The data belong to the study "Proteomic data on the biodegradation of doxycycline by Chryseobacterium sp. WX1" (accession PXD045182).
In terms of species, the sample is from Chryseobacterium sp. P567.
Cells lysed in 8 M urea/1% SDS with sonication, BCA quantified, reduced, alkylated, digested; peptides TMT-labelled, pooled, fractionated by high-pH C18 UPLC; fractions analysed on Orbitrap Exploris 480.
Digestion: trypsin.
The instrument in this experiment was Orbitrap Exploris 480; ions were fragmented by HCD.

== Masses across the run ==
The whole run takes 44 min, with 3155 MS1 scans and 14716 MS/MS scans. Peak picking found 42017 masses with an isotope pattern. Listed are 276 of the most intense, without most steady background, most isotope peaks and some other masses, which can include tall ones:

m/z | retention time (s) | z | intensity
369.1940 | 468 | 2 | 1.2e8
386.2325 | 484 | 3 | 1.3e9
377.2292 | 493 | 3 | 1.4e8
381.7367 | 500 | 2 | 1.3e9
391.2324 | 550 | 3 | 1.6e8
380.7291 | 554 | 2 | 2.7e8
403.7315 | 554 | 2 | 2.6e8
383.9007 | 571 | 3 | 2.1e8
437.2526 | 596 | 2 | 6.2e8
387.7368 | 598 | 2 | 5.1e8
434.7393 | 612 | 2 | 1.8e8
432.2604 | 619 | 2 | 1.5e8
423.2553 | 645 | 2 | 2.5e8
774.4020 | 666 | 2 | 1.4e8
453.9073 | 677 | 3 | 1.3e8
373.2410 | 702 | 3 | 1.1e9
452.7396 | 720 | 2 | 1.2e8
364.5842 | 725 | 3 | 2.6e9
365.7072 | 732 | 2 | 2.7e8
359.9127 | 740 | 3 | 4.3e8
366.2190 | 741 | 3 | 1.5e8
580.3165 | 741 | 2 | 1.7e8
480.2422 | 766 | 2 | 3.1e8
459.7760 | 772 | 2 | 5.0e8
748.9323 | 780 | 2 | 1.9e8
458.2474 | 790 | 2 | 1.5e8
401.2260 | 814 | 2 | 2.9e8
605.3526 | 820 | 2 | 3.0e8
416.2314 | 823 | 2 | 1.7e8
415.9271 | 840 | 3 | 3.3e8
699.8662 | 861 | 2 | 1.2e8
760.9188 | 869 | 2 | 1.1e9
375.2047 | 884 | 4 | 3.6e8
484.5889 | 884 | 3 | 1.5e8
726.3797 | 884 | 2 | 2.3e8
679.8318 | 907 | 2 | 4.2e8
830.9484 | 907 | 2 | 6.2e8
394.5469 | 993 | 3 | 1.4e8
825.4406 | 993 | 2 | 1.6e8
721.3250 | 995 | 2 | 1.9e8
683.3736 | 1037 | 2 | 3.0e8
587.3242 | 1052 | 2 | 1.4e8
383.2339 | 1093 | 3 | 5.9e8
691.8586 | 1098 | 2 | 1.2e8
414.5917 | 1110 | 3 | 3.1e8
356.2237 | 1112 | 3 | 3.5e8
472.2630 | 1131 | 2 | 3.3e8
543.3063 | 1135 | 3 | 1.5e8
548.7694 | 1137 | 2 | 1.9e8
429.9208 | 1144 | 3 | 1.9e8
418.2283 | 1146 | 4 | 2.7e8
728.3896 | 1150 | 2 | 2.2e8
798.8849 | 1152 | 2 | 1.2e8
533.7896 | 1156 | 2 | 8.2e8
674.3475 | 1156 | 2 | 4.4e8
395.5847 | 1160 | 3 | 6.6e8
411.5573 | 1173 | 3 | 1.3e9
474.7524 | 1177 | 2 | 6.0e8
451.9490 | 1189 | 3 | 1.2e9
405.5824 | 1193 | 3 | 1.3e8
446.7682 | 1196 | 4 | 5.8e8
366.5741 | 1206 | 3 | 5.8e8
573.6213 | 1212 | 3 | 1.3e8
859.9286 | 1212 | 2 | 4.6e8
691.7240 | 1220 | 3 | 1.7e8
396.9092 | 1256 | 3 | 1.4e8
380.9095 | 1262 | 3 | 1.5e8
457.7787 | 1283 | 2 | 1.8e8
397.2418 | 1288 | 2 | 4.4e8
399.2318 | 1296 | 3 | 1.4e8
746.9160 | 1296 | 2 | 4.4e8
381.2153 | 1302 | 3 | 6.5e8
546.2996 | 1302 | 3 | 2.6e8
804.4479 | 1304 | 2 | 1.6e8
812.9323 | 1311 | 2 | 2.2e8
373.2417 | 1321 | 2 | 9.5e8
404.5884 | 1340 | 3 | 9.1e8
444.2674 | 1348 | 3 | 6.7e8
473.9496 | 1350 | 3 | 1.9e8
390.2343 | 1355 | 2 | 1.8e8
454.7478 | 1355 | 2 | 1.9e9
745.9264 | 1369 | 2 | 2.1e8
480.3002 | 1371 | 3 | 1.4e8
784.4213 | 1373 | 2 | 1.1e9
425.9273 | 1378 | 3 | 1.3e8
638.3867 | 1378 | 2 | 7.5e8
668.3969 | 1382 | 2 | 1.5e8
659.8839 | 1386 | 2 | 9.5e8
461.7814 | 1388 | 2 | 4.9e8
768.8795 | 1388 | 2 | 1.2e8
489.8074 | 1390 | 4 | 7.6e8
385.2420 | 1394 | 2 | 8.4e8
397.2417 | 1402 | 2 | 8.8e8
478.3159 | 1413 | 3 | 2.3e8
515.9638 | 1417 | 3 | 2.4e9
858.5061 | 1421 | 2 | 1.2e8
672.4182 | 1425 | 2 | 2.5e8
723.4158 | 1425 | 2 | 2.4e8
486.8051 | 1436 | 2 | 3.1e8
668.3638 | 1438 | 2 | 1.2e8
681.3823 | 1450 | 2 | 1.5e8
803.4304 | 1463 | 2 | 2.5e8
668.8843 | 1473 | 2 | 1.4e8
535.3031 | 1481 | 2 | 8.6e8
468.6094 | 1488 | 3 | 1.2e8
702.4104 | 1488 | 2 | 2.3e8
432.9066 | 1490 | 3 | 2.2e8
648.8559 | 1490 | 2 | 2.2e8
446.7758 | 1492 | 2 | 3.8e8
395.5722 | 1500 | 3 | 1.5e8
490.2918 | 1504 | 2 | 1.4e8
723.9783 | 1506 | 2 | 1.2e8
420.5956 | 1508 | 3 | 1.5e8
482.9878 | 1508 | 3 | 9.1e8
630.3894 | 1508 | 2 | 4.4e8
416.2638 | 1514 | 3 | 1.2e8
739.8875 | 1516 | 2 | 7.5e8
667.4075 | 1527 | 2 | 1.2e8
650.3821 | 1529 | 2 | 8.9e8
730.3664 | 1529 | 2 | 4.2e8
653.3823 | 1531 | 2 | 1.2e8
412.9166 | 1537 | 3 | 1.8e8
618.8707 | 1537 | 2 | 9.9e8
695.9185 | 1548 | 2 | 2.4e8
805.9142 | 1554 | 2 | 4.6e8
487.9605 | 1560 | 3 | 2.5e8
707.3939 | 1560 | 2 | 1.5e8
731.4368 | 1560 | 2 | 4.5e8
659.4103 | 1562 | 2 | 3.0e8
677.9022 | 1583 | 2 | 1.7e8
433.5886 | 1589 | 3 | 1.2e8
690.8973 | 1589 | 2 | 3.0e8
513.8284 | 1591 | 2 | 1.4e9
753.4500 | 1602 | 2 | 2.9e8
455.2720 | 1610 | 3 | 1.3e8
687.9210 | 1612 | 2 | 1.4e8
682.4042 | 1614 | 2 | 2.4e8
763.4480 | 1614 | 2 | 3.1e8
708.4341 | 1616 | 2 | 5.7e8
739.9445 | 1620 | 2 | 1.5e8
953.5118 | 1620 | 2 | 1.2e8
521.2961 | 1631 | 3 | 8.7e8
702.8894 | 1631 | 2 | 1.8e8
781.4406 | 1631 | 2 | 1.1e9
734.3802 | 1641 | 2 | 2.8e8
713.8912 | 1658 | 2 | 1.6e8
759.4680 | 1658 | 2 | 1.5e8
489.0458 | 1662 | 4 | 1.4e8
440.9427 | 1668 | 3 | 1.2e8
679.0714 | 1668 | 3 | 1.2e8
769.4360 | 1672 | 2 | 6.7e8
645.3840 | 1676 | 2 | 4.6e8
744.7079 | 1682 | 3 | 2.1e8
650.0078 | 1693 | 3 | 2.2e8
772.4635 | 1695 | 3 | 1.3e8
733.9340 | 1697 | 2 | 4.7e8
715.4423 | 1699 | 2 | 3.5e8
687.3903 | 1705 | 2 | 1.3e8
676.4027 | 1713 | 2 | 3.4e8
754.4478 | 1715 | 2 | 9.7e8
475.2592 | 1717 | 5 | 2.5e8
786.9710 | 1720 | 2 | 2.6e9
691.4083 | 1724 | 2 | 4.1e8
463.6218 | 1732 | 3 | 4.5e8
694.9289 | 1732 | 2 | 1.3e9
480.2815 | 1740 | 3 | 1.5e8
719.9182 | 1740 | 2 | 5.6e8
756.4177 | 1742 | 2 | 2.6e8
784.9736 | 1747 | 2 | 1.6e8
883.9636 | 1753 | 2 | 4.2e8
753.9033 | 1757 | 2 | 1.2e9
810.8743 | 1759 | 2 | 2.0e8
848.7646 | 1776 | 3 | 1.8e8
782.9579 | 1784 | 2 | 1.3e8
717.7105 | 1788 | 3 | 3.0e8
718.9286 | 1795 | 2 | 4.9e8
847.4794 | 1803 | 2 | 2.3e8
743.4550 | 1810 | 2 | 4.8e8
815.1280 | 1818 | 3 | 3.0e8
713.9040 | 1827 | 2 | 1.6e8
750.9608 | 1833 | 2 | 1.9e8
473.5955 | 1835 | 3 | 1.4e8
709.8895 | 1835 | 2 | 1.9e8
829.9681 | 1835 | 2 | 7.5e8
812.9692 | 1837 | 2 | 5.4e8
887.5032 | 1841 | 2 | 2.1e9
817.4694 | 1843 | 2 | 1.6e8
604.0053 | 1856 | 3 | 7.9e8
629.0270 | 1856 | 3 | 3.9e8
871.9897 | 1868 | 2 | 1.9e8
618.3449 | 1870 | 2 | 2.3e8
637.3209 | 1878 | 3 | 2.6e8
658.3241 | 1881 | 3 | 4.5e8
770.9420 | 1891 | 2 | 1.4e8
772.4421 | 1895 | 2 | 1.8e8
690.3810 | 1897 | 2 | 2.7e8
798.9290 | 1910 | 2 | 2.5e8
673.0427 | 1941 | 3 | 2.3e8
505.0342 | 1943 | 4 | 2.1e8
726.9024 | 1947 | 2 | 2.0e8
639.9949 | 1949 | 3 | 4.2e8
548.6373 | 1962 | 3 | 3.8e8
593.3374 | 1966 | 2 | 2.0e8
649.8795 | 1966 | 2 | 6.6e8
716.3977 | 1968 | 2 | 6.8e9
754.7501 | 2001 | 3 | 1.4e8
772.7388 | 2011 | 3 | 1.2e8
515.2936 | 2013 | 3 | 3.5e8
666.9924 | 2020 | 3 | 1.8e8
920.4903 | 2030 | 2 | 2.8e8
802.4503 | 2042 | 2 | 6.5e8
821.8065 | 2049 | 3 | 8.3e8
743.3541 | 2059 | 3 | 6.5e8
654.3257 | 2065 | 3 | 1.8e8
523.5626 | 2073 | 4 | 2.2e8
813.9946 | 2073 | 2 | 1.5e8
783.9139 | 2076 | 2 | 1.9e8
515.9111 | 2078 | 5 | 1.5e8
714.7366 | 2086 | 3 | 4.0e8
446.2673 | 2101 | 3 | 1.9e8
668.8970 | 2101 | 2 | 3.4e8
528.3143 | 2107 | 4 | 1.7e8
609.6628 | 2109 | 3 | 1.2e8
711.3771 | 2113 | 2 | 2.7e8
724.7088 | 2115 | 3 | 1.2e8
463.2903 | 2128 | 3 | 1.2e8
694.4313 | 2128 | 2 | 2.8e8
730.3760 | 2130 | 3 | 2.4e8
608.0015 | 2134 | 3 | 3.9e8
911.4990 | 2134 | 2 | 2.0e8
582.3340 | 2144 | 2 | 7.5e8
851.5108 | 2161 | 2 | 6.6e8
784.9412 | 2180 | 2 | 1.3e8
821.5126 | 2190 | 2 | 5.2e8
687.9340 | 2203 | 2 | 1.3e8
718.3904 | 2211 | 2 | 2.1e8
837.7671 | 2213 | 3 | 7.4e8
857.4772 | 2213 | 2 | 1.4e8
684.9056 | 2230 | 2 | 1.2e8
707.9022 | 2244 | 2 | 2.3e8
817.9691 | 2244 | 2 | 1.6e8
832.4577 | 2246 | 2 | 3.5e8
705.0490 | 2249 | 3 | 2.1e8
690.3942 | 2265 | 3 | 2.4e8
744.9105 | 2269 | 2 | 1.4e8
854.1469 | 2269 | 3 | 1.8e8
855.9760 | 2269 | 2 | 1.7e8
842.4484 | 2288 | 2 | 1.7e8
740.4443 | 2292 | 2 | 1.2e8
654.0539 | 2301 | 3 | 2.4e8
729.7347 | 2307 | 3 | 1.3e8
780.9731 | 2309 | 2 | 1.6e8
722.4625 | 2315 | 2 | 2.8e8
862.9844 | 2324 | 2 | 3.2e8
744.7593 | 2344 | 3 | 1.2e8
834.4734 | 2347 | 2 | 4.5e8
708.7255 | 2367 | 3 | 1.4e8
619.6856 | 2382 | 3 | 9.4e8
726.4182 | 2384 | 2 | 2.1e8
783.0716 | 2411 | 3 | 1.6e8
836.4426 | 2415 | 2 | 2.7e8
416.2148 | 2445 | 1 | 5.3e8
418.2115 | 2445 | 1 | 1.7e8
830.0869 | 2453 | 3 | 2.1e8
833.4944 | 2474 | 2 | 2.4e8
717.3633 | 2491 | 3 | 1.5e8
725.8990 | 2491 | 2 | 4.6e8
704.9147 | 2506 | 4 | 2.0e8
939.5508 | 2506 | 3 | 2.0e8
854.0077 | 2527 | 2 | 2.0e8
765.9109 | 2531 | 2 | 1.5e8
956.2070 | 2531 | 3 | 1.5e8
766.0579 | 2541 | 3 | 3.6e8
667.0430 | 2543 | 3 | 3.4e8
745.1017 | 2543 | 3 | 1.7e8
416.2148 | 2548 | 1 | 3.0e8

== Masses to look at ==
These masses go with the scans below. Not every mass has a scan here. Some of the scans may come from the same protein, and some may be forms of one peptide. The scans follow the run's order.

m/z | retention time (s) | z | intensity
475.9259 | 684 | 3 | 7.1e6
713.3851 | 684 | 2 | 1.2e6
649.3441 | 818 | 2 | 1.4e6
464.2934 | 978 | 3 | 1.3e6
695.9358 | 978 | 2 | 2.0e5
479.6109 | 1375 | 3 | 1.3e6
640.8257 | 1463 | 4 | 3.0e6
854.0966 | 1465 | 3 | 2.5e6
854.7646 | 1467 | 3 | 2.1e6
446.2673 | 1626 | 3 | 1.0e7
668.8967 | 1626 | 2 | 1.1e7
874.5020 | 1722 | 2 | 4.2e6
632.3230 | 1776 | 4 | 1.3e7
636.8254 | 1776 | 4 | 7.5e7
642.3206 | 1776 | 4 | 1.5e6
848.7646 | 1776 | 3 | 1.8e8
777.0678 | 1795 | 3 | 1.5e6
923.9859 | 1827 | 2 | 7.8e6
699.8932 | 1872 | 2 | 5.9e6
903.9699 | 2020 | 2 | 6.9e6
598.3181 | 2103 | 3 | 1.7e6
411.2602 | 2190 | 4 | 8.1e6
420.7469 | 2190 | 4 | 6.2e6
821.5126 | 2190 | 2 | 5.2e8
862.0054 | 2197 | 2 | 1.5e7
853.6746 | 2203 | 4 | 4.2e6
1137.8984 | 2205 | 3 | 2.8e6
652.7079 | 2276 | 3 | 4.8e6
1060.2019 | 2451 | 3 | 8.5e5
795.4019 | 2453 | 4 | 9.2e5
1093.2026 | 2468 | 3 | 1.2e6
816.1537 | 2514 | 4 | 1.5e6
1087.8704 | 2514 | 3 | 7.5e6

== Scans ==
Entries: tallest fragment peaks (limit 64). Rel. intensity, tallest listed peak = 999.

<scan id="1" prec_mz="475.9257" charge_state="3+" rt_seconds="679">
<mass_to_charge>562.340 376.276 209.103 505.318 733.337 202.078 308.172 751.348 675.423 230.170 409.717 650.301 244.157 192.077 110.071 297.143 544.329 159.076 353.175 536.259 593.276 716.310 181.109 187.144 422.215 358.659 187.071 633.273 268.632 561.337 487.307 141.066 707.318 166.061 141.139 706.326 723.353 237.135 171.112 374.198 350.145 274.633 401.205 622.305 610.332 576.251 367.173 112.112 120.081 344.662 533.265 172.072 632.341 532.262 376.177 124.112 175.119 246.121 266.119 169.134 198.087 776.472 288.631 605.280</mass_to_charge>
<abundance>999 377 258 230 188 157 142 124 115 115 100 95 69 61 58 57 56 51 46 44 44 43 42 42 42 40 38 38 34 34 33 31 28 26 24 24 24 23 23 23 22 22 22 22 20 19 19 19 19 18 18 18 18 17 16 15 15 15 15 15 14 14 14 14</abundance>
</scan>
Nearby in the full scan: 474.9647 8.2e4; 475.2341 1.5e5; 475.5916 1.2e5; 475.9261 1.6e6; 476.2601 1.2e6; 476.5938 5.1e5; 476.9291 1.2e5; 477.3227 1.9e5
Peak labels:
110.07	Imm-H
141.07	GT-H2O internal
159.08	GT internal
171.11	LG internal
172.07	NG internal
181.11	a2
187.07	GE internal
209.10	b2
230.17	intact tag
237.14	HV internal
244.16	y2-H2O^2
268.63	b5^2
288.63	b6-NH3^2
297.14	b6^2
308.17	b3
367.17	b8-H2O^2
376.18	b8^2
376.28	y1
401.21	TLGE internal
422.22	b4
487.31	y2-H2O
505.32	y2
536.26	b5
544.33	y3-H2O
562.34	y3
576.25	b6-NH3
593.28	b6
622.31	a7
633.27	b7-NH3
650.30	b7
675.42	y4
723.35	a8
733.34	b8-H2O
751.35	b8
776.47	y5
First choice: AHVNNGGTLGEK[TMT6plex] (high, 99%)

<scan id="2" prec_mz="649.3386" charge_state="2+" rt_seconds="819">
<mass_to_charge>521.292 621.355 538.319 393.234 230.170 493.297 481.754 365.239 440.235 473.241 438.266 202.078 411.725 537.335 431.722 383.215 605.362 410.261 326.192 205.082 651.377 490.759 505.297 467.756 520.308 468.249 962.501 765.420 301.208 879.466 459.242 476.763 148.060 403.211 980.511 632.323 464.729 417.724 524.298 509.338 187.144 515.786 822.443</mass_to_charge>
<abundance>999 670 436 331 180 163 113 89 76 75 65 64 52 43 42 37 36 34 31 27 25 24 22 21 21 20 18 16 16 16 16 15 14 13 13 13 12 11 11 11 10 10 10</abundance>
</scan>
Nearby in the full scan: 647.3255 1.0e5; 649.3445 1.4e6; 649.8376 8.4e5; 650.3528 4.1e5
Peak labels:
148.06	y1
205.08	y2
230.17	intact tag
301.21	b1
383.22	b5^2
403.21	b6-NH3^2
411.73	b6^2
431.72	b7-NH3^2
438.27	b2
440.24	b7^2
481.75	b8-H2O^2
490.76	b8^2
509.34	a3
537.34	b3
651.38	b4
765.42	b5
822.44	b6
879.47	b7
962.50	b8-H2O
980.51	b8
First choice: [TMT6plex]-AHVNNGGTLGE (high, 99%)

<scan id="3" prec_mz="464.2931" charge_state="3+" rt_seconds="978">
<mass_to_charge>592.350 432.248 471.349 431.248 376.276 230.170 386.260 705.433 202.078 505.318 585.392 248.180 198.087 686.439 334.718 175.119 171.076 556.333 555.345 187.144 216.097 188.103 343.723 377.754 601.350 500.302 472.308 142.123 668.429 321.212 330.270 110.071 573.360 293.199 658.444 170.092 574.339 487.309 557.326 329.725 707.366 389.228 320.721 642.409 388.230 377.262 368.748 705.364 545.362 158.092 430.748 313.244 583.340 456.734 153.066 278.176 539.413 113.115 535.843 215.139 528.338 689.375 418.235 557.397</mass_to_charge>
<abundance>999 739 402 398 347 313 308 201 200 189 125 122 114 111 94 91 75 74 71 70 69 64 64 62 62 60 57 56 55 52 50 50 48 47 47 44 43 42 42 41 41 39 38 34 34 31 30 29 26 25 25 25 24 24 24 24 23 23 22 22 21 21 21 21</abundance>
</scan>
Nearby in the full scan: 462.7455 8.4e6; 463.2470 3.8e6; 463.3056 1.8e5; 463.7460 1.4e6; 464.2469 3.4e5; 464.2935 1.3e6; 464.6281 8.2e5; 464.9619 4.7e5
Peak labels:
187.14	TL-CO internal
188.10	NT-CO internal
198.09	NT-H2O internal
215.14	TL internal
216.10	NT internal
230.17	intact tag
293.20	b3^2
334.72	b4-H2O^2
343.72	b4^2
376.28	y1
471.35	b2
472.31	K[TMT6plex]N internal
487.31	y2-H2O
505.32	y2
557.40	a3
574.34	y3-H2O
585.39	b3
592.35	y3
658.44	a4
668.43	b4-H2O
686.44	b4
705.43	y4
First choice: LK[TMT6plex]NTLSEK[TMT6plex] (high, 99%)

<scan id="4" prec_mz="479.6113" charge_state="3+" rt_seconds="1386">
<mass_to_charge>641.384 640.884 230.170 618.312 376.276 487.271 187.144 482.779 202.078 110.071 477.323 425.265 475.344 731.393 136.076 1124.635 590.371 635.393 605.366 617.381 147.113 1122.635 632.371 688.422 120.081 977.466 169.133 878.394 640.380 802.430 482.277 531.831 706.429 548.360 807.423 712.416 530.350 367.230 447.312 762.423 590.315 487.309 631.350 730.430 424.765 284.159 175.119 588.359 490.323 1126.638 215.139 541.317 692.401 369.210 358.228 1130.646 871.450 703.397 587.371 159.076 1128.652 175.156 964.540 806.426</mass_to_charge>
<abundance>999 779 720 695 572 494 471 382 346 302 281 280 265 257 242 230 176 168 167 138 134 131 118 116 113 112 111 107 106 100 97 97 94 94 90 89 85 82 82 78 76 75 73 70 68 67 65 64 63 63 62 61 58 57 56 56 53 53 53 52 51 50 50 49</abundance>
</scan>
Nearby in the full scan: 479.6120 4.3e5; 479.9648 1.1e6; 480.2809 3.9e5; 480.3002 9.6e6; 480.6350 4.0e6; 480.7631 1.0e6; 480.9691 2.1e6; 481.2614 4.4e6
Peak labels:
230.17	intact tag
358.23	b1
376.28	y1
477.32	y2
487.27	b2
530.35	y3-H2O
548.36	y3
590.32	a3
617.38	y4-H2O
618.31	b3
635.39	y4
688.42	y5-H2O
703.40	a4
706.43	y5
731.39	b4
802.43	b5
871.45	b6-H2O
First choice: [TMT6plex]-QEMIASATK[TMT6plex] (high, 99%)

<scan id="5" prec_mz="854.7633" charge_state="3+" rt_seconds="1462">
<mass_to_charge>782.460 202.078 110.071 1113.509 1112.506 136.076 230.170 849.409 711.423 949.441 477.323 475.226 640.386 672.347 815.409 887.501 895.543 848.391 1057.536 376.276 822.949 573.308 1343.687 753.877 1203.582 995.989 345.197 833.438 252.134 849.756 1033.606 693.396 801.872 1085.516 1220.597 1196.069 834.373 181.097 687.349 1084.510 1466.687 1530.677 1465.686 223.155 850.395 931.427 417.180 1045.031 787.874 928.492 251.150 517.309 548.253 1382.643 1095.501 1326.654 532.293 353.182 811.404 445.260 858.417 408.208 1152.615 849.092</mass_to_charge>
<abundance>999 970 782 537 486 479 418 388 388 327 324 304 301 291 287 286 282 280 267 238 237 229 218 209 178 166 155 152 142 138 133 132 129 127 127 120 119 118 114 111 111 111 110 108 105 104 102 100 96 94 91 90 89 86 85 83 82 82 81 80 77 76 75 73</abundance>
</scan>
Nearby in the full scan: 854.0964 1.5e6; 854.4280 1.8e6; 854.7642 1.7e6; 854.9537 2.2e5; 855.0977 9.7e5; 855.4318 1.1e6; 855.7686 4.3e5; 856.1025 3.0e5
Peak labels:
110.07	Imm-H
136.08	Imm-Y
230.17	intact tag
376.28	y1
417.18	PTAM[Oxidation] internal
445.26	b2
477.32	y2
532.29	b3
640.39	y3
711.42	y4
782.46	y5
848.39	b6
895.54	y6
931.43	b7-H2O
949.44	b7
1084.51	a8
1085.52	a8 13C
1112.51	b8
1113.51	b8 13C
First choice: [TMT6plex]-SQSSNDTYPTAM[Oxidation]HIAAYTK[TMT6plex] picked at isotope +2 (fairly high, 95%)

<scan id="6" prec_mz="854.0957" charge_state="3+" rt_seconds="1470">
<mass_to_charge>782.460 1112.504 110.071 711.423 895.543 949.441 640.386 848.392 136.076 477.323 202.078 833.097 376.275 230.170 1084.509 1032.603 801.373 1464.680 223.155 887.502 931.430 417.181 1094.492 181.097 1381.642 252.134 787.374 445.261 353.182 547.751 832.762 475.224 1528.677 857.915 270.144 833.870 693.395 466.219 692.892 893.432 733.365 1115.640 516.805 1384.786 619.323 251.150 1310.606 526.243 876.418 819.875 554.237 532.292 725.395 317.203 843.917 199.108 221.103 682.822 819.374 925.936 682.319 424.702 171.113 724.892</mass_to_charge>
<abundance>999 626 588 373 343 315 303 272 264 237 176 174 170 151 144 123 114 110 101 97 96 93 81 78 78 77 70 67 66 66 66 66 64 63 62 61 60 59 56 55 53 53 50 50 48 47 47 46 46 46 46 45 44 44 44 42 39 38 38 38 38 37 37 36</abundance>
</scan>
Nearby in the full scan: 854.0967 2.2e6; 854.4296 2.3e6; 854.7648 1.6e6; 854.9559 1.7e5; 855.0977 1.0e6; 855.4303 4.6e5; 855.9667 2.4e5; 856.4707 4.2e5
Peak labels:
110.07	Imm-H
136.08	Imm-Y
171.11	PT-CO internal
181.10	PT-H2O internal
199.11	PT internal
223.16	HI-CO internal
230.17	intact tag
251.15	HI internal
252.13	PTA-H2O internal
270.14	PTA internal
317.20	b1
376.28	y1
417.18	PTAM[Oxidation] internal
445.26	b2
477.32	y2
516.81	y7^2
532.29	b3
554.24	PTAM[Oxidation]H internal
619.32	b4
640.39	y3
692.89	y11-CH4SO^2
693.40	y11-CH4SO^2 13C
711.42	y4
724.89	y11^2
725.40	y11^2 13C
733.37	b5
782.46	y5
832.76	precursor-CH4SO^3
833.10	precursor-CH4SO^3 13C
848.39	b6
895.54	y6
931.43	b7-H2O
949.44	b7
1032.60	y7
1084.51	a8
1094.49	b8-H2O
1112.50	b8
1115.64	y8-CH4SO
1310.61	b10
1381.64	b11
1384.79	y11-CH4SO
1464.68	b12-CH4SO
1528.68	b12
First choice: [TMT6plex]-SQSSNDTYPTAM[Oxidation]HIAAYTK[TMT6plex] (high, 99%)

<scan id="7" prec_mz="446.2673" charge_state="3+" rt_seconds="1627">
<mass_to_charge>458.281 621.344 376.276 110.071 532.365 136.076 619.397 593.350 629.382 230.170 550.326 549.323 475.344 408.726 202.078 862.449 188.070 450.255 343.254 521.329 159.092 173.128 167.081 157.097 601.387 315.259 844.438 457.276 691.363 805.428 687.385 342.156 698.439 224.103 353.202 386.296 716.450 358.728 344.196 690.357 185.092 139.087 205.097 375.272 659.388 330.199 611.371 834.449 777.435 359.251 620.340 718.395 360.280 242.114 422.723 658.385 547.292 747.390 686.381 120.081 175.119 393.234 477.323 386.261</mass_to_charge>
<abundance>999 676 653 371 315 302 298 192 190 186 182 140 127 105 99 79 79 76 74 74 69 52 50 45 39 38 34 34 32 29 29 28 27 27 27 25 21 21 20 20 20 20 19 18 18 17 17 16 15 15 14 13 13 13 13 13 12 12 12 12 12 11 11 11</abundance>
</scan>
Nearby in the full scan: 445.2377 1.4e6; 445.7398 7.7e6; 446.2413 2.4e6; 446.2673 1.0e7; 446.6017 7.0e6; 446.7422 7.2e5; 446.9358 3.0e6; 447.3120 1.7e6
Peak labels:
136.08	Imm-Y
157.10	GV internal
167.08	PS-H2O internal
185.09	PS internal
224.10	PSG-H2O internal
230.17	intact tag
242.11	PSG internal
315.26	a1
343.25	b1
358.73	y5^2
359.25	y1-NH3
376.28	y1
458.28	b2
475.34	y2
532.37	y3
593.35	a3
601.39	y4-H2O
619.40	y4
621.34	b3
698.44	y5-H2O
716.45	y5
718.40	b4
777.44	a5
805.43	b5
834.45	a6
844.44	b6-H2O
862.45	b6
First choice: [TMT6plex]-IDYPSGVK[TMT6plex] (high, 99%)

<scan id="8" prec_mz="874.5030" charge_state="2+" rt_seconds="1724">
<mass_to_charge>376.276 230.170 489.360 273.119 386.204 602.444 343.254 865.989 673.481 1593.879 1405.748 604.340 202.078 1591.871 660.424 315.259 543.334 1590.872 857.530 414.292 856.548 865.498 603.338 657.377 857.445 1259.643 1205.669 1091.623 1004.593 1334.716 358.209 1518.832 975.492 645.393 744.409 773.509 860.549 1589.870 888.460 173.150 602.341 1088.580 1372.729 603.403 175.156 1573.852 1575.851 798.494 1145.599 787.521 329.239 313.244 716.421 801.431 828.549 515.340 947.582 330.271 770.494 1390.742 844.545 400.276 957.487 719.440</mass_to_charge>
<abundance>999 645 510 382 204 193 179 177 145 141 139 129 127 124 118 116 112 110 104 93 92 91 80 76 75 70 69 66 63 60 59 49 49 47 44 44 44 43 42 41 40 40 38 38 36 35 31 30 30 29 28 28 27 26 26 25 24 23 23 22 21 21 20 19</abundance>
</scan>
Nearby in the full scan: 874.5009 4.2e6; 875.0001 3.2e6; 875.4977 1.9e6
Peak labels:
230.17	intact tag
315.26	a1
343.25	b1
376.28	y1
414.29	b2
489.36	y2
515.34	a3
543.33	b3
603.34	y10^2
603.40	y3
657.38	b4
660.42	y4
744.41	b5
773.51	y5
801.43	b6
865.50	precursor-H2O^2
865.99	precursor-NH3^2
888.46	b7
957.49	b8-H2O
975.49	b8
1004.59	y8
1088.58	b9
1091.62	y9
1145.60	b10
1205.67	y10
1259.64	b11
1334.72	y11
1372.73	b12
1405.75	y12
First choice: [TMT6plex]-IAENSGSSLGNLK[TMT6plex] (high, 99%)

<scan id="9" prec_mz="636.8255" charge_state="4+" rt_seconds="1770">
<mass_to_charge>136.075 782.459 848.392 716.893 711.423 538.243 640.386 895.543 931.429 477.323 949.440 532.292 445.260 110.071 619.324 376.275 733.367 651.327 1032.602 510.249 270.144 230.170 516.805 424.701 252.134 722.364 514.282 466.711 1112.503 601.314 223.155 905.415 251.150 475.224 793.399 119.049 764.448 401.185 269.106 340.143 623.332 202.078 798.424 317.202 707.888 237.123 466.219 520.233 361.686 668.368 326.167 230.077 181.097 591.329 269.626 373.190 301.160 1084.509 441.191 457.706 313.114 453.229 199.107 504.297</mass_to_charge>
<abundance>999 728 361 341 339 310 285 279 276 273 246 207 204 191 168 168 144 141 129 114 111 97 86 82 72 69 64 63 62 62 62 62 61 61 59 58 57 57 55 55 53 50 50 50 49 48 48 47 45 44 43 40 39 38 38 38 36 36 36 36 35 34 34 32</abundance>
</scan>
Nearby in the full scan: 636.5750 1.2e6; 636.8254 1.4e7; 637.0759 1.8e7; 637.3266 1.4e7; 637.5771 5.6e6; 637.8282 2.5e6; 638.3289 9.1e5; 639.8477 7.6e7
Relative to scan 6, the neutral mass is about 15.99 Da lighter. Shared peaks include scan 6's y1, y2, y3, y4, y5, y6, y7 and y7^2. Shifted by that mass, divided by the ion's charge: scan 6's y11^2 to 716.89.
Peak labels:
110.07	Imm-H
136.08	Imm-Y
181.10	PT-H2O internal
199.11	PT internal
223.16	HI-CO internal
230.08	ND internal
230.17	intact tag
251.15	HI internal
252.13	PTA-H2O internal
269.11	MH internal
270.14	PTA internal
317.20	b1
340.14	AMH internal
376.28	y1
401.19	PTAM internal
441.19	TAMH internal
445.26	b2
453.23	AMHI internal
477.32	y2
504.30	a3
514.28	b3-H2O
516.81	y7^2
532.29	b3
538.24	PTAMH internal
591.33	a4
601.31	b4-H2O
619.32	b4
640.39	y3
651.33	PTAMHI internal
668.37	y10^2
707.89	y11-H2O^2
711.42	y4
716.89	y11^2
733.37	b5
764.45	y5-H2O
782.46	y5
798.42	y12^2
848.39	b6
895.54	y6
931.43	b7-H2O
949.44	b7
1032.60	y7
1084.51	a8
1112.50	b8
First choice: [TMT6plex]-SQSSNDTYPTAMHIAAYTK[TMT6plex] (high, 99%)

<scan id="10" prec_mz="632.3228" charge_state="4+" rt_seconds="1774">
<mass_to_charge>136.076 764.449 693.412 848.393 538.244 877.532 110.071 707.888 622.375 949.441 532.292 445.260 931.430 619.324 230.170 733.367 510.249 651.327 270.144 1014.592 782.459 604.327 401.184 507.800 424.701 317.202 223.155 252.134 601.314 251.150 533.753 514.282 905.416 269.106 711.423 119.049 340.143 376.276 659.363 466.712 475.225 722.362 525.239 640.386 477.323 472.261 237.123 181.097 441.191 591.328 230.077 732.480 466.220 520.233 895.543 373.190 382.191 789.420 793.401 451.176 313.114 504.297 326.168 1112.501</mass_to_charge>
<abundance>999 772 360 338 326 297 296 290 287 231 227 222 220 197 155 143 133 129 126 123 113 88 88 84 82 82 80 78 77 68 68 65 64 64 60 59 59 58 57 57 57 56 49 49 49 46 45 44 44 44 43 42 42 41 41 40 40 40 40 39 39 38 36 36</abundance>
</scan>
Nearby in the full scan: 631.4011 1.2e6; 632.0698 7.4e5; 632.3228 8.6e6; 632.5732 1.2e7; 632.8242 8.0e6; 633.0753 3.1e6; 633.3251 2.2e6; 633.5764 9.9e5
Peak labels: -
First choice: no reliable match

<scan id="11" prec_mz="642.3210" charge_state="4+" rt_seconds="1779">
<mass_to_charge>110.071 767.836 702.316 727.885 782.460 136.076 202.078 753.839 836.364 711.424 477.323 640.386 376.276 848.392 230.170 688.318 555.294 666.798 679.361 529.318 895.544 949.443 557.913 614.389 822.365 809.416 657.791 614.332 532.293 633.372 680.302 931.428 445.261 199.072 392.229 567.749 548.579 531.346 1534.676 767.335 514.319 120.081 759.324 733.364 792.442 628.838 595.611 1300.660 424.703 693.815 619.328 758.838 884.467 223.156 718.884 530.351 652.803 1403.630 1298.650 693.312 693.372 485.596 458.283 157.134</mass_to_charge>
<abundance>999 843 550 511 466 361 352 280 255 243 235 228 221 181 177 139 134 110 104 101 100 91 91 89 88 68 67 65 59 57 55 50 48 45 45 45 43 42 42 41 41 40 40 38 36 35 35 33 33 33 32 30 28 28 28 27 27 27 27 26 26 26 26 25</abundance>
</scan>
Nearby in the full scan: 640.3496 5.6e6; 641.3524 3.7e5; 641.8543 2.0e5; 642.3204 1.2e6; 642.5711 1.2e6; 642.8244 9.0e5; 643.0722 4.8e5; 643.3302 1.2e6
Peak labels: -
First choice: no peptide assigned

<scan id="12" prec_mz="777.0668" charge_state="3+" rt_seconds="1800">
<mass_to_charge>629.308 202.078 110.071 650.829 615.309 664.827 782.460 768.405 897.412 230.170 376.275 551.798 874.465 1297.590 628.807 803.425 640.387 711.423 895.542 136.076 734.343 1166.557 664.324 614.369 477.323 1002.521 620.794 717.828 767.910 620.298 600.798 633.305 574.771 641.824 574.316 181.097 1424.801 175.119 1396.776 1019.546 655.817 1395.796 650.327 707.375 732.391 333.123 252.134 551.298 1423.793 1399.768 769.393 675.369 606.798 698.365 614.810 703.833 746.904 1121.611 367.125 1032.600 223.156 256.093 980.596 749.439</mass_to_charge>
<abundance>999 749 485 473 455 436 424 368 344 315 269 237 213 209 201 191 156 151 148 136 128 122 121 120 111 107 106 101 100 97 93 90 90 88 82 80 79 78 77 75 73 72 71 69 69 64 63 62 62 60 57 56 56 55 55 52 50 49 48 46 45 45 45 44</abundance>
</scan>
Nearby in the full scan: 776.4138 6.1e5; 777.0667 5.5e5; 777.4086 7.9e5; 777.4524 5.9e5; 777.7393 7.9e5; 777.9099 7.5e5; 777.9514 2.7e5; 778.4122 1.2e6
Compared with scan 9, the neutral mass is about 215.09 Da lighter. Recurring here: scan 9's y1, y2, y3, y4, y5, y6 and y7. Shifted by that mass: scan 9's b6 to 633.31 (b4 here), b7 to 734.34 (b5 here), b8 to 897.41 (b6 here).
Peak labels:
110.07	Imm-H
136.08	Imm-Y
230.17	intact tag
376.28	y1
477.32	y2
633.31	b4
640.39	y3
711.42	y4
717.83	b11^2
734.34	b5
782.46	y5
895.54	y6
897.41	b6
1032.60	y7
1166.56	b9
1297.59	b10
First choice: [TMT6plex]-SSNDTYPTAMHIAAYTK[TMT6plex] (high, 99%)

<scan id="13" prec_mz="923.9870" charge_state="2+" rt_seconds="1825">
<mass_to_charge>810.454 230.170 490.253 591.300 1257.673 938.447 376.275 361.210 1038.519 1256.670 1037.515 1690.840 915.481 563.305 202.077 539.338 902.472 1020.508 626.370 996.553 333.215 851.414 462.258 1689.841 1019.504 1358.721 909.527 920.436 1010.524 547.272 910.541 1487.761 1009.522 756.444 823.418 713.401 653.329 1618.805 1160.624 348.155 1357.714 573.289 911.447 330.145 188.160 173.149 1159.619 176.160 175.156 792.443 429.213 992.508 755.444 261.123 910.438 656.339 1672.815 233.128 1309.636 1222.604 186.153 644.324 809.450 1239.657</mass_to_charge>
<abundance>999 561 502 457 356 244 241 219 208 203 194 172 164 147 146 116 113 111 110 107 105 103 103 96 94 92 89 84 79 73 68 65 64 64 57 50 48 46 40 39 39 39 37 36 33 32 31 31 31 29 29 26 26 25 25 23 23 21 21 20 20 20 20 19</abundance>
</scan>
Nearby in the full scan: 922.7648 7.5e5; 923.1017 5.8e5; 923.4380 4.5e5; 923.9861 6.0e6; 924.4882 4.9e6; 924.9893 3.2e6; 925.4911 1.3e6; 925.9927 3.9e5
Peak labels:
230.17	intact tag
233.13	PY-CO internal
261.12	PY internal
330.15	PYS-H2O internal
333.22	a1
348.16	PYS internal
361.21	b1
376.28	y1
462.26	a2
490.25	b2
539.34	y2
563.31	a3
573.29	b3-H2O
591.30	b3
626.37	y3
713.40	y4
792.44	y5-H2O
810.45	y5
823.42	a5
851.41	b5
909.53	y6
920.44	b6-H2O
938.45	b6
996.55	y7
1009.52	a7
1010.52	a7 13C
1019.50	b7-H2O
1020.51	b7-H2O 13C
1037.52	b7
1038.52	b7 13C
1159.62	y8
1160.62	y8 13C
1256.67	y9
1357.71	y10
First choice: [TMT6plex]-METPYSVPSSYK[TMT6plex] (high, 99%)

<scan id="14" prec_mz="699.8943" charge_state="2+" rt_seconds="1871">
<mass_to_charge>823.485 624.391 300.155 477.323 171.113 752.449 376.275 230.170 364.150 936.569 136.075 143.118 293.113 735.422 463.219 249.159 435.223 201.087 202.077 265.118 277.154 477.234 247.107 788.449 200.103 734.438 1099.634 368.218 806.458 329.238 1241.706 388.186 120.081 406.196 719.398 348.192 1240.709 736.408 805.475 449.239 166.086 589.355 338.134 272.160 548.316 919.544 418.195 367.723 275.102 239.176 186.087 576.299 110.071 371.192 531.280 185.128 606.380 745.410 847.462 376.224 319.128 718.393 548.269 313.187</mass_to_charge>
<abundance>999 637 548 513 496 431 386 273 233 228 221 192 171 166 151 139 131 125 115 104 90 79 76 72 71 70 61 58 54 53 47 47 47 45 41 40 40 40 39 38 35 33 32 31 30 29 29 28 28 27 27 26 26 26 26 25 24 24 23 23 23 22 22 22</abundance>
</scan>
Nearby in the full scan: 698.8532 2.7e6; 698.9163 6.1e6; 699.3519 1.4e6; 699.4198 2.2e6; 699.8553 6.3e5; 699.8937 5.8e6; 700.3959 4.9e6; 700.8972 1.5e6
Peak labels:
120.08	Imm-F
136.08	Imm-Y
143.12	a2
171.11	b2
185.13	IA internal
200.10	AQ internal
201.09	AE internal
230.17	intact tag
249.16	YI-CO internal
265.12	EY-CO internal
272.16	a3
275.10	EY-H2O internal
277.15	YI internal
293.11	EY internal
300.16	b3
313.19	IAQ internal
348.19	YIA internal
364.15	AEY internal
376.28	y1
388.19	EYI-H2O internal
406.20	EYI internal
435.22	a4
463.22	b4
477.23	AEYI internal
477.32	y2
576.30	b5
606.38	y3-H2O
624.39	y3
734.44	y4-H2O
735.42	y4-NH3
752.45	y4
805.48	y5-H2O
806.46	y5-NH3
823.49	y5
919.54	y6-NH3
936.57	y6
1099.63	y7
First choice: VAEYIAQFTK[TMT6plex] (high, 99%)

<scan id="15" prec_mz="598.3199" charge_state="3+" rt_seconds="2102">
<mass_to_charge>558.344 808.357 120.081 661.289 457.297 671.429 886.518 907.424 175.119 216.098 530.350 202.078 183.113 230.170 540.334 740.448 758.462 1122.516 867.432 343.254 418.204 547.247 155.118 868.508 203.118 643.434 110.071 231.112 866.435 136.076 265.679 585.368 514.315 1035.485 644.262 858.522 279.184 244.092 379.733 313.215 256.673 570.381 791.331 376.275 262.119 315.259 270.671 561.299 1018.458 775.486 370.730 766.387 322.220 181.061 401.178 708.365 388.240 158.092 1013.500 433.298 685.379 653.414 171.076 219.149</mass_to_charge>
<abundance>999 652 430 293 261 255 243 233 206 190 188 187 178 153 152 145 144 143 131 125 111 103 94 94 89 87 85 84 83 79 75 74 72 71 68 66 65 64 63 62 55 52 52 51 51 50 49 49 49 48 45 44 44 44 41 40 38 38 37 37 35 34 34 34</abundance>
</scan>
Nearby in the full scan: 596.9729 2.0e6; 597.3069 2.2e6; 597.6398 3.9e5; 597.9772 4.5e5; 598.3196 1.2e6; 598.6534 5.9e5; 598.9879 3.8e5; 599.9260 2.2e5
Peak labels:
120.08	Imm-F
158.09	y1-NH3
175.12	y1
216.10	NT internal
230.17	intact tag
244.09	NE internal
262.12	FN internal
315.26	a1
343.25	b1
401.18	y3-NH3
418.20	y3
457.30	b2
530.35	a3
540.33	b3-H2O
547.25	y4
558.34	b3
643.43	a4
644.26	y5-NH3
653.41	b4-H2O
661.29	y5
671.43	b4
740.45	b5-H2O
758.46	b5
791.33	y6-NH3
808.36	y6
858.52	a6
868.51	b6-H2O
886.52	b6
907.42	y7
1018.46	y8-NH3
1035.49	y8
1122.52	y9
First choice: [TMT6plex]-INTISQVFNENER (high, 99%)

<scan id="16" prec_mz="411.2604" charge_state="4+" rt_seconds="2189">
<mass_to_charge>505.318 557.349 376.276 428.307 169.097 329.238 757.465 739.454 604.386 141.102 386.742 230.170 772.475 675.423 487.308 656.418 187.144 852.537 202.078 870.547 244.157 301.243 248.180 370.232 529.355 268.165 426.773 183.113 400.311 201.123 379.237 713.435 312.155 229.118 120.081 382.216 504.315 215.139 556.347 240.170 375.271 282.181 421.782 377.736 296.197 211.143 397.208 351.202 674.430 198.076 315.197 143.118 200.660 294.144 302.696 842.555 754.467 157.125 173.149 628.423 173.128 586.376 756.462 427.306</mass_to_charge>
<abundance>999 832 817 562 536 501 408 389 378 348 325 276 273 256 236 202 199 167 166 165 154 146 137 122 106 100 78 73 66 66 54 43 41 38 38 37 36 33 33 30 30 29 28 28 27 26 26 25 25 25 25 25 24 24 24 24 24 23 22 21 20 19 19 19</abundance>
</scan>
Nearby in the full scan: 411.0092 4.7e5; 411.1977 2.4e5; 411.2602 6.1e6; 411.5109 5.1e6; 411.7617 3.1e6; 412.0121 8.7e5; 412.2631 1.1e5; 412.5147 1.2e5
Peak labels:
141.10	PA-CO internal
169.10	PA internal
173.13	VT-CO internal
183.11	VT-H2O internal
187.14	TI-CO internal
201.12	VT internal
211.14	IP internal
215.14	TI internal
229.12	VE internal
230.17	intact tag
244.16	y2-H2O^2
268.17	PAV internal
282.18	IPA internal
301.24	a1
302.70	y3^2
329.24	b1
376.28	y1
377.74	y5-H2O^2
386.74	y5^2
397.21	PAVE internal
400.31	a2
428.31	b2
487.31	y2-H2O
505.32	y2
529.36	a3
557.35	b3
586.38	y3-H2O
604.39	y3
628.42	a4
656.42	b4
675.42	y4
739.45	b5-H2O
754.47	y5-H2O
757.47	b5
772.48	y5
842.56	a6
852.54	b6-H2O
870.55	b6
First choice: [TMT6plex]-VVEVTIPAVEK[TMT6plex] (high, 99%)

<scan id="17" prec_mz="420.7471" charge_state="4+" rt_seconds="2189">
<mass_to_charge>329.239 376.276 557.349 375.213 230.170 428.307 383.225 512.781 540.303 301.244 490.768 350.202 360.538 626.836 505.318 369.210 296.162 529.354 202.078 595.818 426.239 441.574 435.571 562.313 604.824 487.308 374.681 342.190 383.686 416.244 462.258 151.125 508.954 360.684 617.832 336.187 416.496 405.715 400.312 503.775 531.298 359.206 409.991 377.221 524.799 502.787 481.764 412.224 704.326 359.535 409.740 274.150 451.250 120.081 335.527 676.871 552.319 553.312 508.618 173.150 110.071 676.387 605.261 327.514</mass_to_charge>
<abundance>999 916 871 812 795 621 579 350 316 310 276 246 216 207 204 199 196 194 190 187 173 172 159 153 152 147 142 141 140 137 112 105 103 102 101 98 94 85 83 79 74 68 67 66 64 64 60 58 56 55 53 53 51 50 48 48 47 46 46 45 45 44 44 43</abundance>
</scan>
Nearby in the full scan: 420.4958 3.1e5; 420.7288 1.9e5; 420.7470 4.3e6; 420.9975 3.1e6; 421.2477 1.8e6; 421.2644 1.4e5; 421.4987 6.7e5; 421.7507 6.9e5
Against scan 16, this peptide measures about 37.95 Da heavier. The peaks in common include scan 16's b1, b2, b3 and y1. Shifted by that mass, divided by the ion's charge: that scan's y5^2 to 405.72.
Peak labels:
230.17	intact tag
301.24	a1
329.24	b1
376.28	y1
400.31	a2
405.72	y5^2
416.24	precursor-H2O^4
416.50	precursor-H2O^4 13C
428.31	b2
462.26	y6^2
503.78	y7-H2O^2
512.78	y7^2
529.35	a3
553.31	y8-H2O^2
557.35	b3
562.31	y8^2
617.83	y9-H2O^2
626.84	y9^2
First choice: [TMT6plex]-VVEVTIPAVEK[TMT6plex], carrying a calcium ion in place of two protons (+37.947 Da) at an undetermined site (fairly high, 90%)

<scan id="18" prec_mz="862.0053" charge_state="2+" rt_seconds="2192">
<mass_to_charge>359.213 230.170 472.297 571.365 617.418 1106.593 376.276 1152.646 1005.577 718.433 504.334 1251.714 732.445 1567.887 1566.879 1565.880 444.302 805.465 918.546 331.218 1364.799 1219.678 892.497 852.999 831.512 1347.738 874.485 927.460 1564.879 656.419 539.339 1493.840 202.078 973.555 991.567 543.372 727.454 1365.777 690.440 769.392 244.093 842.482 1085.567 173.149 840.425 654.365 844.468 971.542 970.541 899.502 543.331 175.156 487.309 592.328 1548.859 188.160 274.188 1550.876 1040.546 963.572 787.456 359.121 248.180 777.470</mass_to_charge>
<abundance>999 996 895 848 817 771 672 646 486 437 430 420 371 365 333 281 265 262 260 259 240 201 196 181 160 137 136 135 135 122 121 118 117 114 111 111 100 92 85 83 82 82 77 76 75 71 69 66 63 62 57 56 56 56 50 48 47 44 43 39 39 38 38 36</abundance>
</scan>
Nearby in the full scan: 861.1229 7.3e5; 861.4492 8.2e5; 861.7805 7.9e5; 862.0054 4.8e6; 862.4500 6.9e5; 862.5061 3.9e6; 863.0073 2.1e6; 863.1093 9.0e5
Peak labels:
230.17	intact tag
331.22	a1
359.21	b1
376.28	y1
444.30	a2
472.30	b2
487.31	y2-NH3
504.33	y2
543.37	a3
571.37	b3
617.42	y3
690.44	a4
718.43	b4
732.45	y4
777.47	a5
787.46	b5-H2O
805.47	b5
831.51	y5
853.00	precursor-H2O^2
874.49	b6-H2O
892.50	b6
918.55	y6
963.57	a7
973.56	b7-H2O
991.57	b7
1005.58	y7
1106.59	b8
1152.65	y8
1219.68	b9
1251.71	y9
1347.74	b10
1364.80	y10
First choice: [TMT6plex]-EIVFSSVDIQK[TMT6plex] (high, 99%)

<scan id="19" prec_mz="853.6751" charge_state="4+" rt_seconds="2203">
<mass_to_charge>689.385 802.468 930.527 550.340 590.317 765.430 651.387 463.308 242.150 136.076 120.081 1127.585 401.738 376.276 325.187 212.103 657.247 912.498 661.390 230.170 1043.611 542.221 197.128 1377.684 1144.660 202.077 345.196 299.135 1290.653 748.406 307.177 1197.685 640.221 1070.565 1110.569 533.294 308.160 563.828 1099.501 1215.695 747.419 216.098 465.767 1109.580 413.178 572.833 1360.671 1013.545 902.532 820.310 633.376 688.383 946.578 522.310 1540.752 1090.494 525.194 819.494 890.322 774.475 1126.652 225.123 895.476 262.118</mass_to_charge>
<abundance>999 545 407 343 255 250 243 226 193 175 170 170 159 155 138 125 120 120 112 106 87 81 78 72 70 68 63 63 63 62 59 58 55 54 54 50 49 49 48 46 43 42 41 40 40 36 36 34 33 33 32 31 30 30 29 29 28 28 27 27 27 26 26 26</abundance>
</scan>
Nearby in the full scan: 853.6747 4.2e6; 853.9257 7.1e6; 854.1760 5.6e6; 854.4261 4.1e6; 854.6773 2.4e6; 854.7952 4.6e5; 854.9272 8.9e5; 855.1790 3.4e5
Peak labels:
120.08	Imm-F
136.08	Imm-Y
212.10	PN internal
216.10	NT internal
230.17	intact tag
242.15	IQ internal
262.12	FN internal
299.14	PNS internal
376.28	y1
413.18	PNSN internal
463.31	y2
533.29	b3
542.22	PNSNE internal
550.34	y3
590.32	b4
633.38	y4-H2O
651.39	y4
657.25	PNSNED internal
661.39	a5
689.39	b5
747.42	y5-H2O
748.41	y5-NH3
765.43	y5
774.48	a6
802.47	b6
895.48	y6-NH3
902.53	a7
912.50	y6
930.53	b7
1013.55	y7
1043.61	b8
1070.57	y8
1090.49	y18-NH3^2
1109.58	y9-H2O
1110.57	y9-NH3
1126.65	b9-H2O
1127.59	y9
1144.66	b9
1197.69	b10-H2O
1215.70	b10
1290.65	y10
1377.68	y11
1540.75	y12
First choice: [TMT6plex]-ATMGVIQITAPNSNEDYSYGGTFNTSSK[TMT6plex] (high, 99%)

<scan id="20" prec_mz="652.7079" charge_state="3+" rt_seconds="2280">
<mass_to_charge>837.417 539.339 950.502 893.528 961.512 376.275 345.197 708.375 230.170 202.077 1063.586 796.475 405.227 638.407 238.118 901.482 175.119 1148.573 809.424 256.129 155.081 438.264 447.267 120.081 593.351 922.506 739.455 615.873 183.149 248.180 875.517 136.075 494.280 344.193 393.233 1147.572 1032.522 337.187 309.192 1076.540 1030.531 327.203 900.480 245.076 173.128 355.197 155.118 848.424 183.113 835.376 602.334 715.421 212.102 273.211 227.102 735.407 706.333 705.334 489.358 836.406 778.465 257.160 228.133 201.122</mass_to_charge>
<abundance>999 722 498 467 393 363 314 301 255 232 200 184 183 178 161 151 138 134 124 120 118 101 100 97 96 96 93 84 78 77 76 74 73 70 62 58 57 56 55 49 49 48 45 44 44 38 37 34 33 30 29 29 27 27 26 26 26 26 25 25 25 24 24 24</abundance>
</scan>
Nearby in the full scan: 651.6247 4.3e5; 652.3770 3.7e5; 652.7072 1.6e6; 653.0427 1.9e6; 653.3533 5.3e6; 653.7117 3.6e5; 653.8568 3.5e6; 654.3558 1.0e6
Peak labels:
136.08	Imm-Y
155.08	PG internal
173.13	TV-CO internal
183.11	TV-H2O internal
201.12	TV internal
230.17	intact tag
238.12	PGT-H2O internal
245.08	DE internal
256.13	PGT internal
355.20	PGTV internal
376.28	y1
393.23	b1
438.26	y6-H2O^2
447.27	y6^2
494.28	b2
539.34	y2
593.35	b3
615.87	y9-H2O^2
638.41	y3
708.38	b4
739.46	y4
778.47	y5-H2O
796.48	y5
809.42	a5
837.42	b5
875.52	y6-H2O
893.53	y6
922.51	a6
950.50	b6
1063.59	b7
First choice: [TMT6plex]-YTVDEILPGTVYK[TMT6plex] (high, 99%)

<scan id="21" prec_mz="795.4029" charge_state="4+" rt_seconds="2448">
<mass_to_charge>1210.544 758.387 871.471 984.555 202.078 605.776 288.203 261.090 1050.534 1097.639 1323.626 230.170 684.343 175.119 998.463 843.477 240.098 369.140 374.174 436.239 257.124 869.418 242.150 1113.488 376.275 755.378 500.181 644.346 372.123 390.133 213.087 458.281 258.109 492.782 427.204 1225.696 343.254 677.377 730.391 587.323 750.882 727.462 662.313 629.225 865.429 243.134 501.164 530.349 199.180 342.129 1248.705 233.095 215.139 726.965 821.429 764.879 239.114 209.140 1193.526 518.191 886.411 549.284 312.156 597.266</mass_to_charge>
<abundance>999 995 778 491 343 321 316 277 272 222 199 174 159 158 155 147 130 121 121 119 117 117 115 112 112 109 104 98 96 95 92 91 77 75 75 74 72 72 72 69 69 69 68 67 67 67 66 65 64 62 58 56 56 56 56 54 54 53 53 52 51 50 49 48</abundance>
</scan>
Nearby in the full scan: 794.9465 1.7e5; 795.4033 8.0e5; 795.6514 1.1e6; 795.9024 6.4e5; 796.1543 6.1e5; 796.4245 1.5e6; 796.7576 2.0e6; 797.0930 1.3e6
Peak labels:
175.12	y1
213.09	PD internal
215.14	EI-CO internal
230.17	intact tag
233.10	EM-CO internal
240.10	QE-H2O internal
242.15	LQ internal
243.13	EI internal
257.12	QQ internal
258.11	QE internal
261.09	EM internal
342.13	PDE internal
343.25	b1
372.12	EME-H2O internal
374.17	MEI internal
390.13	EME internal
427.20	y3
458.28	b2
518.19	QEME internal
587.32	b3
597.27	y11-NH3^2
605.78	y11^2
644.35	b4
662.31	y12^2
684.34	y6
730.39	a5
755.38	y7
758.39	b5
843.48	a6
869.42	y8
871.47	b6
984.56	b7
998.46	y9
1097.64	b8
1113.49	y10
1193.53	y11-NH3
1210.54	y11
1225.70	b9
1323.63	y12
First choice: [TMT6plex]-IDEGNILLQQEMEILPDENAGSLHDR (high, 99%)

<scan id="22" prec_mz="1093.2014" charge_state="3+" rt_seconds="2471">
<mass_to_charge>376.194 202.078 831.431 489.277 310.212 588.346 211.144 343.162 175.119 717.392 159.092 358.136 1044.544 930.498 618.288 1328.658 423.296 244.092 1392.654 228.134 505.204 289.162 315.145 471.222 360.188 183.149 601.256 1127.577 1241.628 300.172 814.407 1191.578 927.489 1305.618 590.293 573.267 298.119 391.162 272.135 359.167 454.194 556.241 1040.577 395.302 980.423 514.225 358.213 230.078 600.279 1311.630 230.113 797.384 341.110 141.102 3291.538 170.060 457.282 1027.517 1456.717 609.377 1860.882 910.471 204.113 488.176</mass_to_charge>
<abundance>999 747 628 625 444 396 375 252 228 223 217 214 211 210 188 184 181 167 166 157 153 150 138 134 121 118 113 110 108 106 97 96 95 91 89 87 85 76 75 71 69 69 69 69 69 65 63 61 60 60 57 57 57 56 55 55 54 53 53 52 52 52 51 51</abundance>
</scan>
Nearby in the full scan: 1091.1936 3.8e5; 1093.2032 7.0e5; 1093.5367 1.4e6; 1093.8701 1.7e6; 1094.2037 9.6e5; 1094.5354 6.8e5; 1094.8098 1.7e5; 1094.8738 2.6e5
Peak labels:
159.09	Imm-W
175.12	y1
183.15	PL-CO internal
211.14	PL internal
228.13	b2
230.08	ND internal
230.11	QT internal
244.09	DQ internal
272.14	y2-NH3
289.16	y2
300.17	IW internal
310.21	PLV internal
315.15	WQ internal
343.16	b3
358.14	NDQ internal
358.21	FPL internal
359.17	y3-NH3
376.19	y3
391.16	DQF internal
423.30	PLVI internal
454.19	b4-NH3
457.28	FPLV internal
471.22	b4
489.28	y4
505.20	NDQF internal
588.35	y5
590.29	a5
600.28	b5-H2O
601.26	b5-NH3
609.38	PLVIW internal
618.29	b5
717.39	y6
814.41	y7-NH3
831.43	y7
910.47	b8-NH3
927.49	b8
930.50	y8
1027.52	y9-NH3
1040.58	b9
1044.54	y9
1127.58	y10-CH4SO
1191.58	y10
1241.63	y11-CH4SO
1305.62	y11
1328.66	y12-CH4SO
1392.65	y12
1456.72	y13-CH4SO
First choice: LNDQFPLVIWQTGSGTQSNM[Oxidation]NVNEVISNR (high, 99%)

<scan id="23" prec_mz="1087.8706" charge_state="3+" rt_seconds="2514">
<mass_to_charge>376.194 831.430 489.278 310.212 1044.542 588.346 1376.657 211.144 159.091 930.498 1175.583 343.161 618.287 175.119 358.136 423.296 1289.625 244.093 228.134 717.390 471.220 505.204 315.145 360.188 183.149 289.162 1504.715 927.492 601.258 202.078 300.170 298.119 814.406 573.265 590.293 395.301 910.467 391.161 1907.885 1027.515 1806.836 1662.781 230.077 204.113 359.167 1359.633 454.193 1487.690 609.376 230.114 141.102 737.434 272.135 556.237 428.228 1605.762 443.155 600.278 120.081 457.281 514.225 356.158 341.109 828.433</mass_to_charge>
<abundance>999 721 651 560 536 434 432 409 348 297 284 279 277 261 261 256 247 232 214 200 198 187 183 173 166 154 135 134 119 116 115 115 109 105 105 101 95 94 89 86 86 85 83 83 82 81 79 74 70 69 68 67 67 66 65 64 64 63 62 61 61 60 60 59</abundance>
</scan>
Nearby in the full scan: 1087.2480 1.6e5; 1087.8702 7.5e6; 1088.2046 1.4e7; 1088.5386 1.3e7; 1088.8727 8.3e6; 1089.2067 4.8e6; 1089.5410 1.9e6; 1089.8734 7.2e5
Against scan 22, this peptide measures about 15.99 Da lighter. Shared peaks include scan 22's y2, y3, y4, y5, y6, y7, y8 and y9. Shifted by that mass: scan 22's y10 to 1175.58, y11 to 1289.63, y12 to 1376.66.
Peak labels:
120.08	Imm-F
159.09	Imm-W
175.12	y1
183.15	PL-CO internal
211.14	PL internal
228.13	b2
230.08	ND internal
230.11	QT internal
244.09	DQ internal
272.14	y2-NH3
289.16	y2
300.17	IW internal
310.21	PLV internal
315.15	WQ internal
343.16	b3
358.14	NDQ internal
359.17	y3-NH3
376.19	y3
391.16	DQF internal
423.30	PLVI internal
428.23	IWQ internal
454.19	b4-NH3
457.28	FPLV internal
471.22	b4
489.28	y4
505.20	NDQF internal
588.35	y5
590.29	a5
600.28	b5-H2O
601.26	b5-NH3
609.38	PLVIW internal
618.29	b5
717.39	y6
737.43	PLVIWQ internal
814.41	y7-NH3
831.43	y7
910.47	b8-NH3
927.49	b8
930.50	y8
1027.52	y9-NH3
1044.54	y9
1175.58	y10
1289.63	y11
1359.63	y12-NH3
1376.66	y12
1487.69	y13-NH3
1504.72	y13
1605.76	y14
1662.78	y15
1806.84	y17
1907.89	y18
First choice: LNDQFPLVIWQTGSGTQSNMNVNEVISNR (high, 99%)

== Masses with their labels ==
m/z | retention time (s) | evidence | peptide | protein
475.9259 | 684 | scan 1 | AHVNNGGTLGEK[TMT6plex] | fumC
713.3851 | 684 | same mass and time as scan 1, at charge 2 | AHVNNGGTLGEK[TMT6plex] | fumC
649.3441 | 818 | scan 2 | [TMT6plex]-AHVNNGGTLGE | fumC
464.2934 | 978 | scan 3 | LK[TMT6plex]NTLSEK[TMT6plex] | fumC
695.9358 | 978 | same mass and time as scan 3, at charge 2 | LK[TMT6plex]NTLSEK[TMT6plex] | fumC
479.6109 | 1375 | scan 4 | [TMT6plex]-QEMIASATK[TMT6plex] | SIMPL domain-containing protein (A0A411DSE7)
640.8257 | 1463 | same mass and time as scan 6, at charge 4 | [TMT6plex]-SQSSNDTYPTAM[Oxidation]HIAAYTK[TMT6plex] | fumC
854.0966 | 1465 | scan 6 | [TMT6plex]-SQSSNDTYPTAM[Oxidation]HIAAYTK[TMT6plex] | fumC
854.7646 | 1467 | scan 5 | [TMT6plex]-SQSSNDTYPTAM[Oxidation]HIAAYTK[TMT6plex] picked at isotope +2 | fumC
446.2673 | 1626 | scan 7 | [TMT6plex]-IDYPSGVK[TMT6plex] | kup
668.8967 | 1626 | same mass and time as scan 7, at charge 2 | [TMT6plex]-IDYPSGVK[TMT6plex] | kup
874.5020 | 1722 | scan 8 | [TMT6plex]-IAENSGSSLGNLK[TMT6plex] | SIMPL domain-containing protein (A0A411DSE7)
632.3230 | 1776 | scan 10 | unassigned | -
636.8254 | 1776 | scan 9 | [TMT6plex]-SQSSNDTYPTAMHIAAYTK[TMT6plex] | fumC
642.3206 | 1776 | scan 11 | unassigned | -
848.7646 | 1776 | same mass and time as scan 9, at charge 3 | [TMT6plex]-SQSSNDTYPTAMHIAAYTK[TMT6plex] | fumC
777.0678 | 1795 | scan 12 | [TMT6plex]-SSNDTYPTAMHIAAYTK[TMT6plex] | fumC
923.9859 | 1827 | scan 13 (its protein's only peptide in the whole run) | [TMT6plex]-METPYSVPSSYK[TMT6plex] | DUF4292 domain-containing protein (A0A411DSF3) (rests on one peptide)
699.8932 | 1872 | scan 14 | VAEYIAQFTK[TMT6plex] | fumC
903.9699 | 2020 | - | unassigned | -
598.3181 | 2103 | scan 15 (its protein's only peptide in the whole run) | [TMT6plex]-INTISQVFNENER | Efflux RND transporter periplasmic adaptor subunit (A0A411DNJ6) (rests on one peptide)
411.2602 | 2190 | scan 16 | [TMT6plex]-VVEVTIPAVEK[TMT6plex] | fumC
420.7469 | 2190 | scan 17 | [TMT6plex]-VVEVTIPAVEK[TMT6plex] with a calcium ion in place of two protons (+37.947 Da) (unlocalised) | fumC
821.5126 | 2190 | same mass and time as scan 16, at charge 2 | [TMT6plex]-VVEVTIPAVEK[TMT6plex] | fumC
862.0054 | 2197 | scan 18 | [TMT6plex]-EIVFSSVDIQK[TMT6plex] | SIMPL domain-containing protein (A0A411DSE7)
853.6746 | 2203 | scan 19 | [TMT6plex]-ATMGVIQITAPNSNEDYSYGGTFNTSSK[TMT6plex] | SIMPL domain-containing protein (A0A411DSE7)
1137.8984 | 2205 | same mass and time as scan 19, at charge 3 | [TMT6plex]-ATMGVIQITAPNSNEDYSYGGTFNTSSK[TMT6plex] | SIMPL domain-containing protein (A0A411DSE7)
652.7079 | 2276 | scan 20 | [TMT6plex]-YTVDEILPGTVYK[TMT6plex] | kup
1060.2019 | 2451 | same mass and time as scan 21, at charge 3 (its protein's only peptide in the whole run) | [TMT6plex]-IDEGNILLQQEMEILPDENAGSLHDR | fmt (rests on one peptide)
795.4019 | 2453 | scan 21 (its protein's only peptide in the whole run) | [TMT6plex]-IDEGNILLQQEMEILPDENAGSLHDR | fmt (rests on one peptide)
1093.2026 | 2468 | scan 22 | LNDQFPLVIWQTGSGTQSNM[Oxidation]NVNEVISNR | fumC
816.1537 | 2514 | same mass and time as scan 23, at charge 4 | LNDQFPLVIWQTGSGTQSNMNVNEVISNR | fumC
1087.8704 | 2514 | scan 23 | LNDQFPLVIWQTGSGTQSNMNVNEVISNR | fumC

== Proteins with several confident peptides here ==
- Scans 1, 2, 3, 5, 6, 9, 12, 14, 16, 17, 22 and 23: 8 peptides of Fumarate hydratase class II (fumC, A0A411DP64, Chryseobacterium indologenes). These scans cover residues 85-125, 137-174 and 246-255 of its 464 residues.
- Scans 4, 8, 18 and 19: 4 peptides of SIMPL domain-containing protein (EU348_19810, A0A411DSE7, Chryseobacterium indologenes). These scans cover residues 91-101, 171-179, 188-200 and 202-229 of its 244 residues.
- Scans 7 and 20: 2 peptides of Probable potassium transport system protein Kup (kup, A0A411DJY2, Chryseobacterium indologenes). These scans cover residues 332-339 and 530-542 of its 664 residues.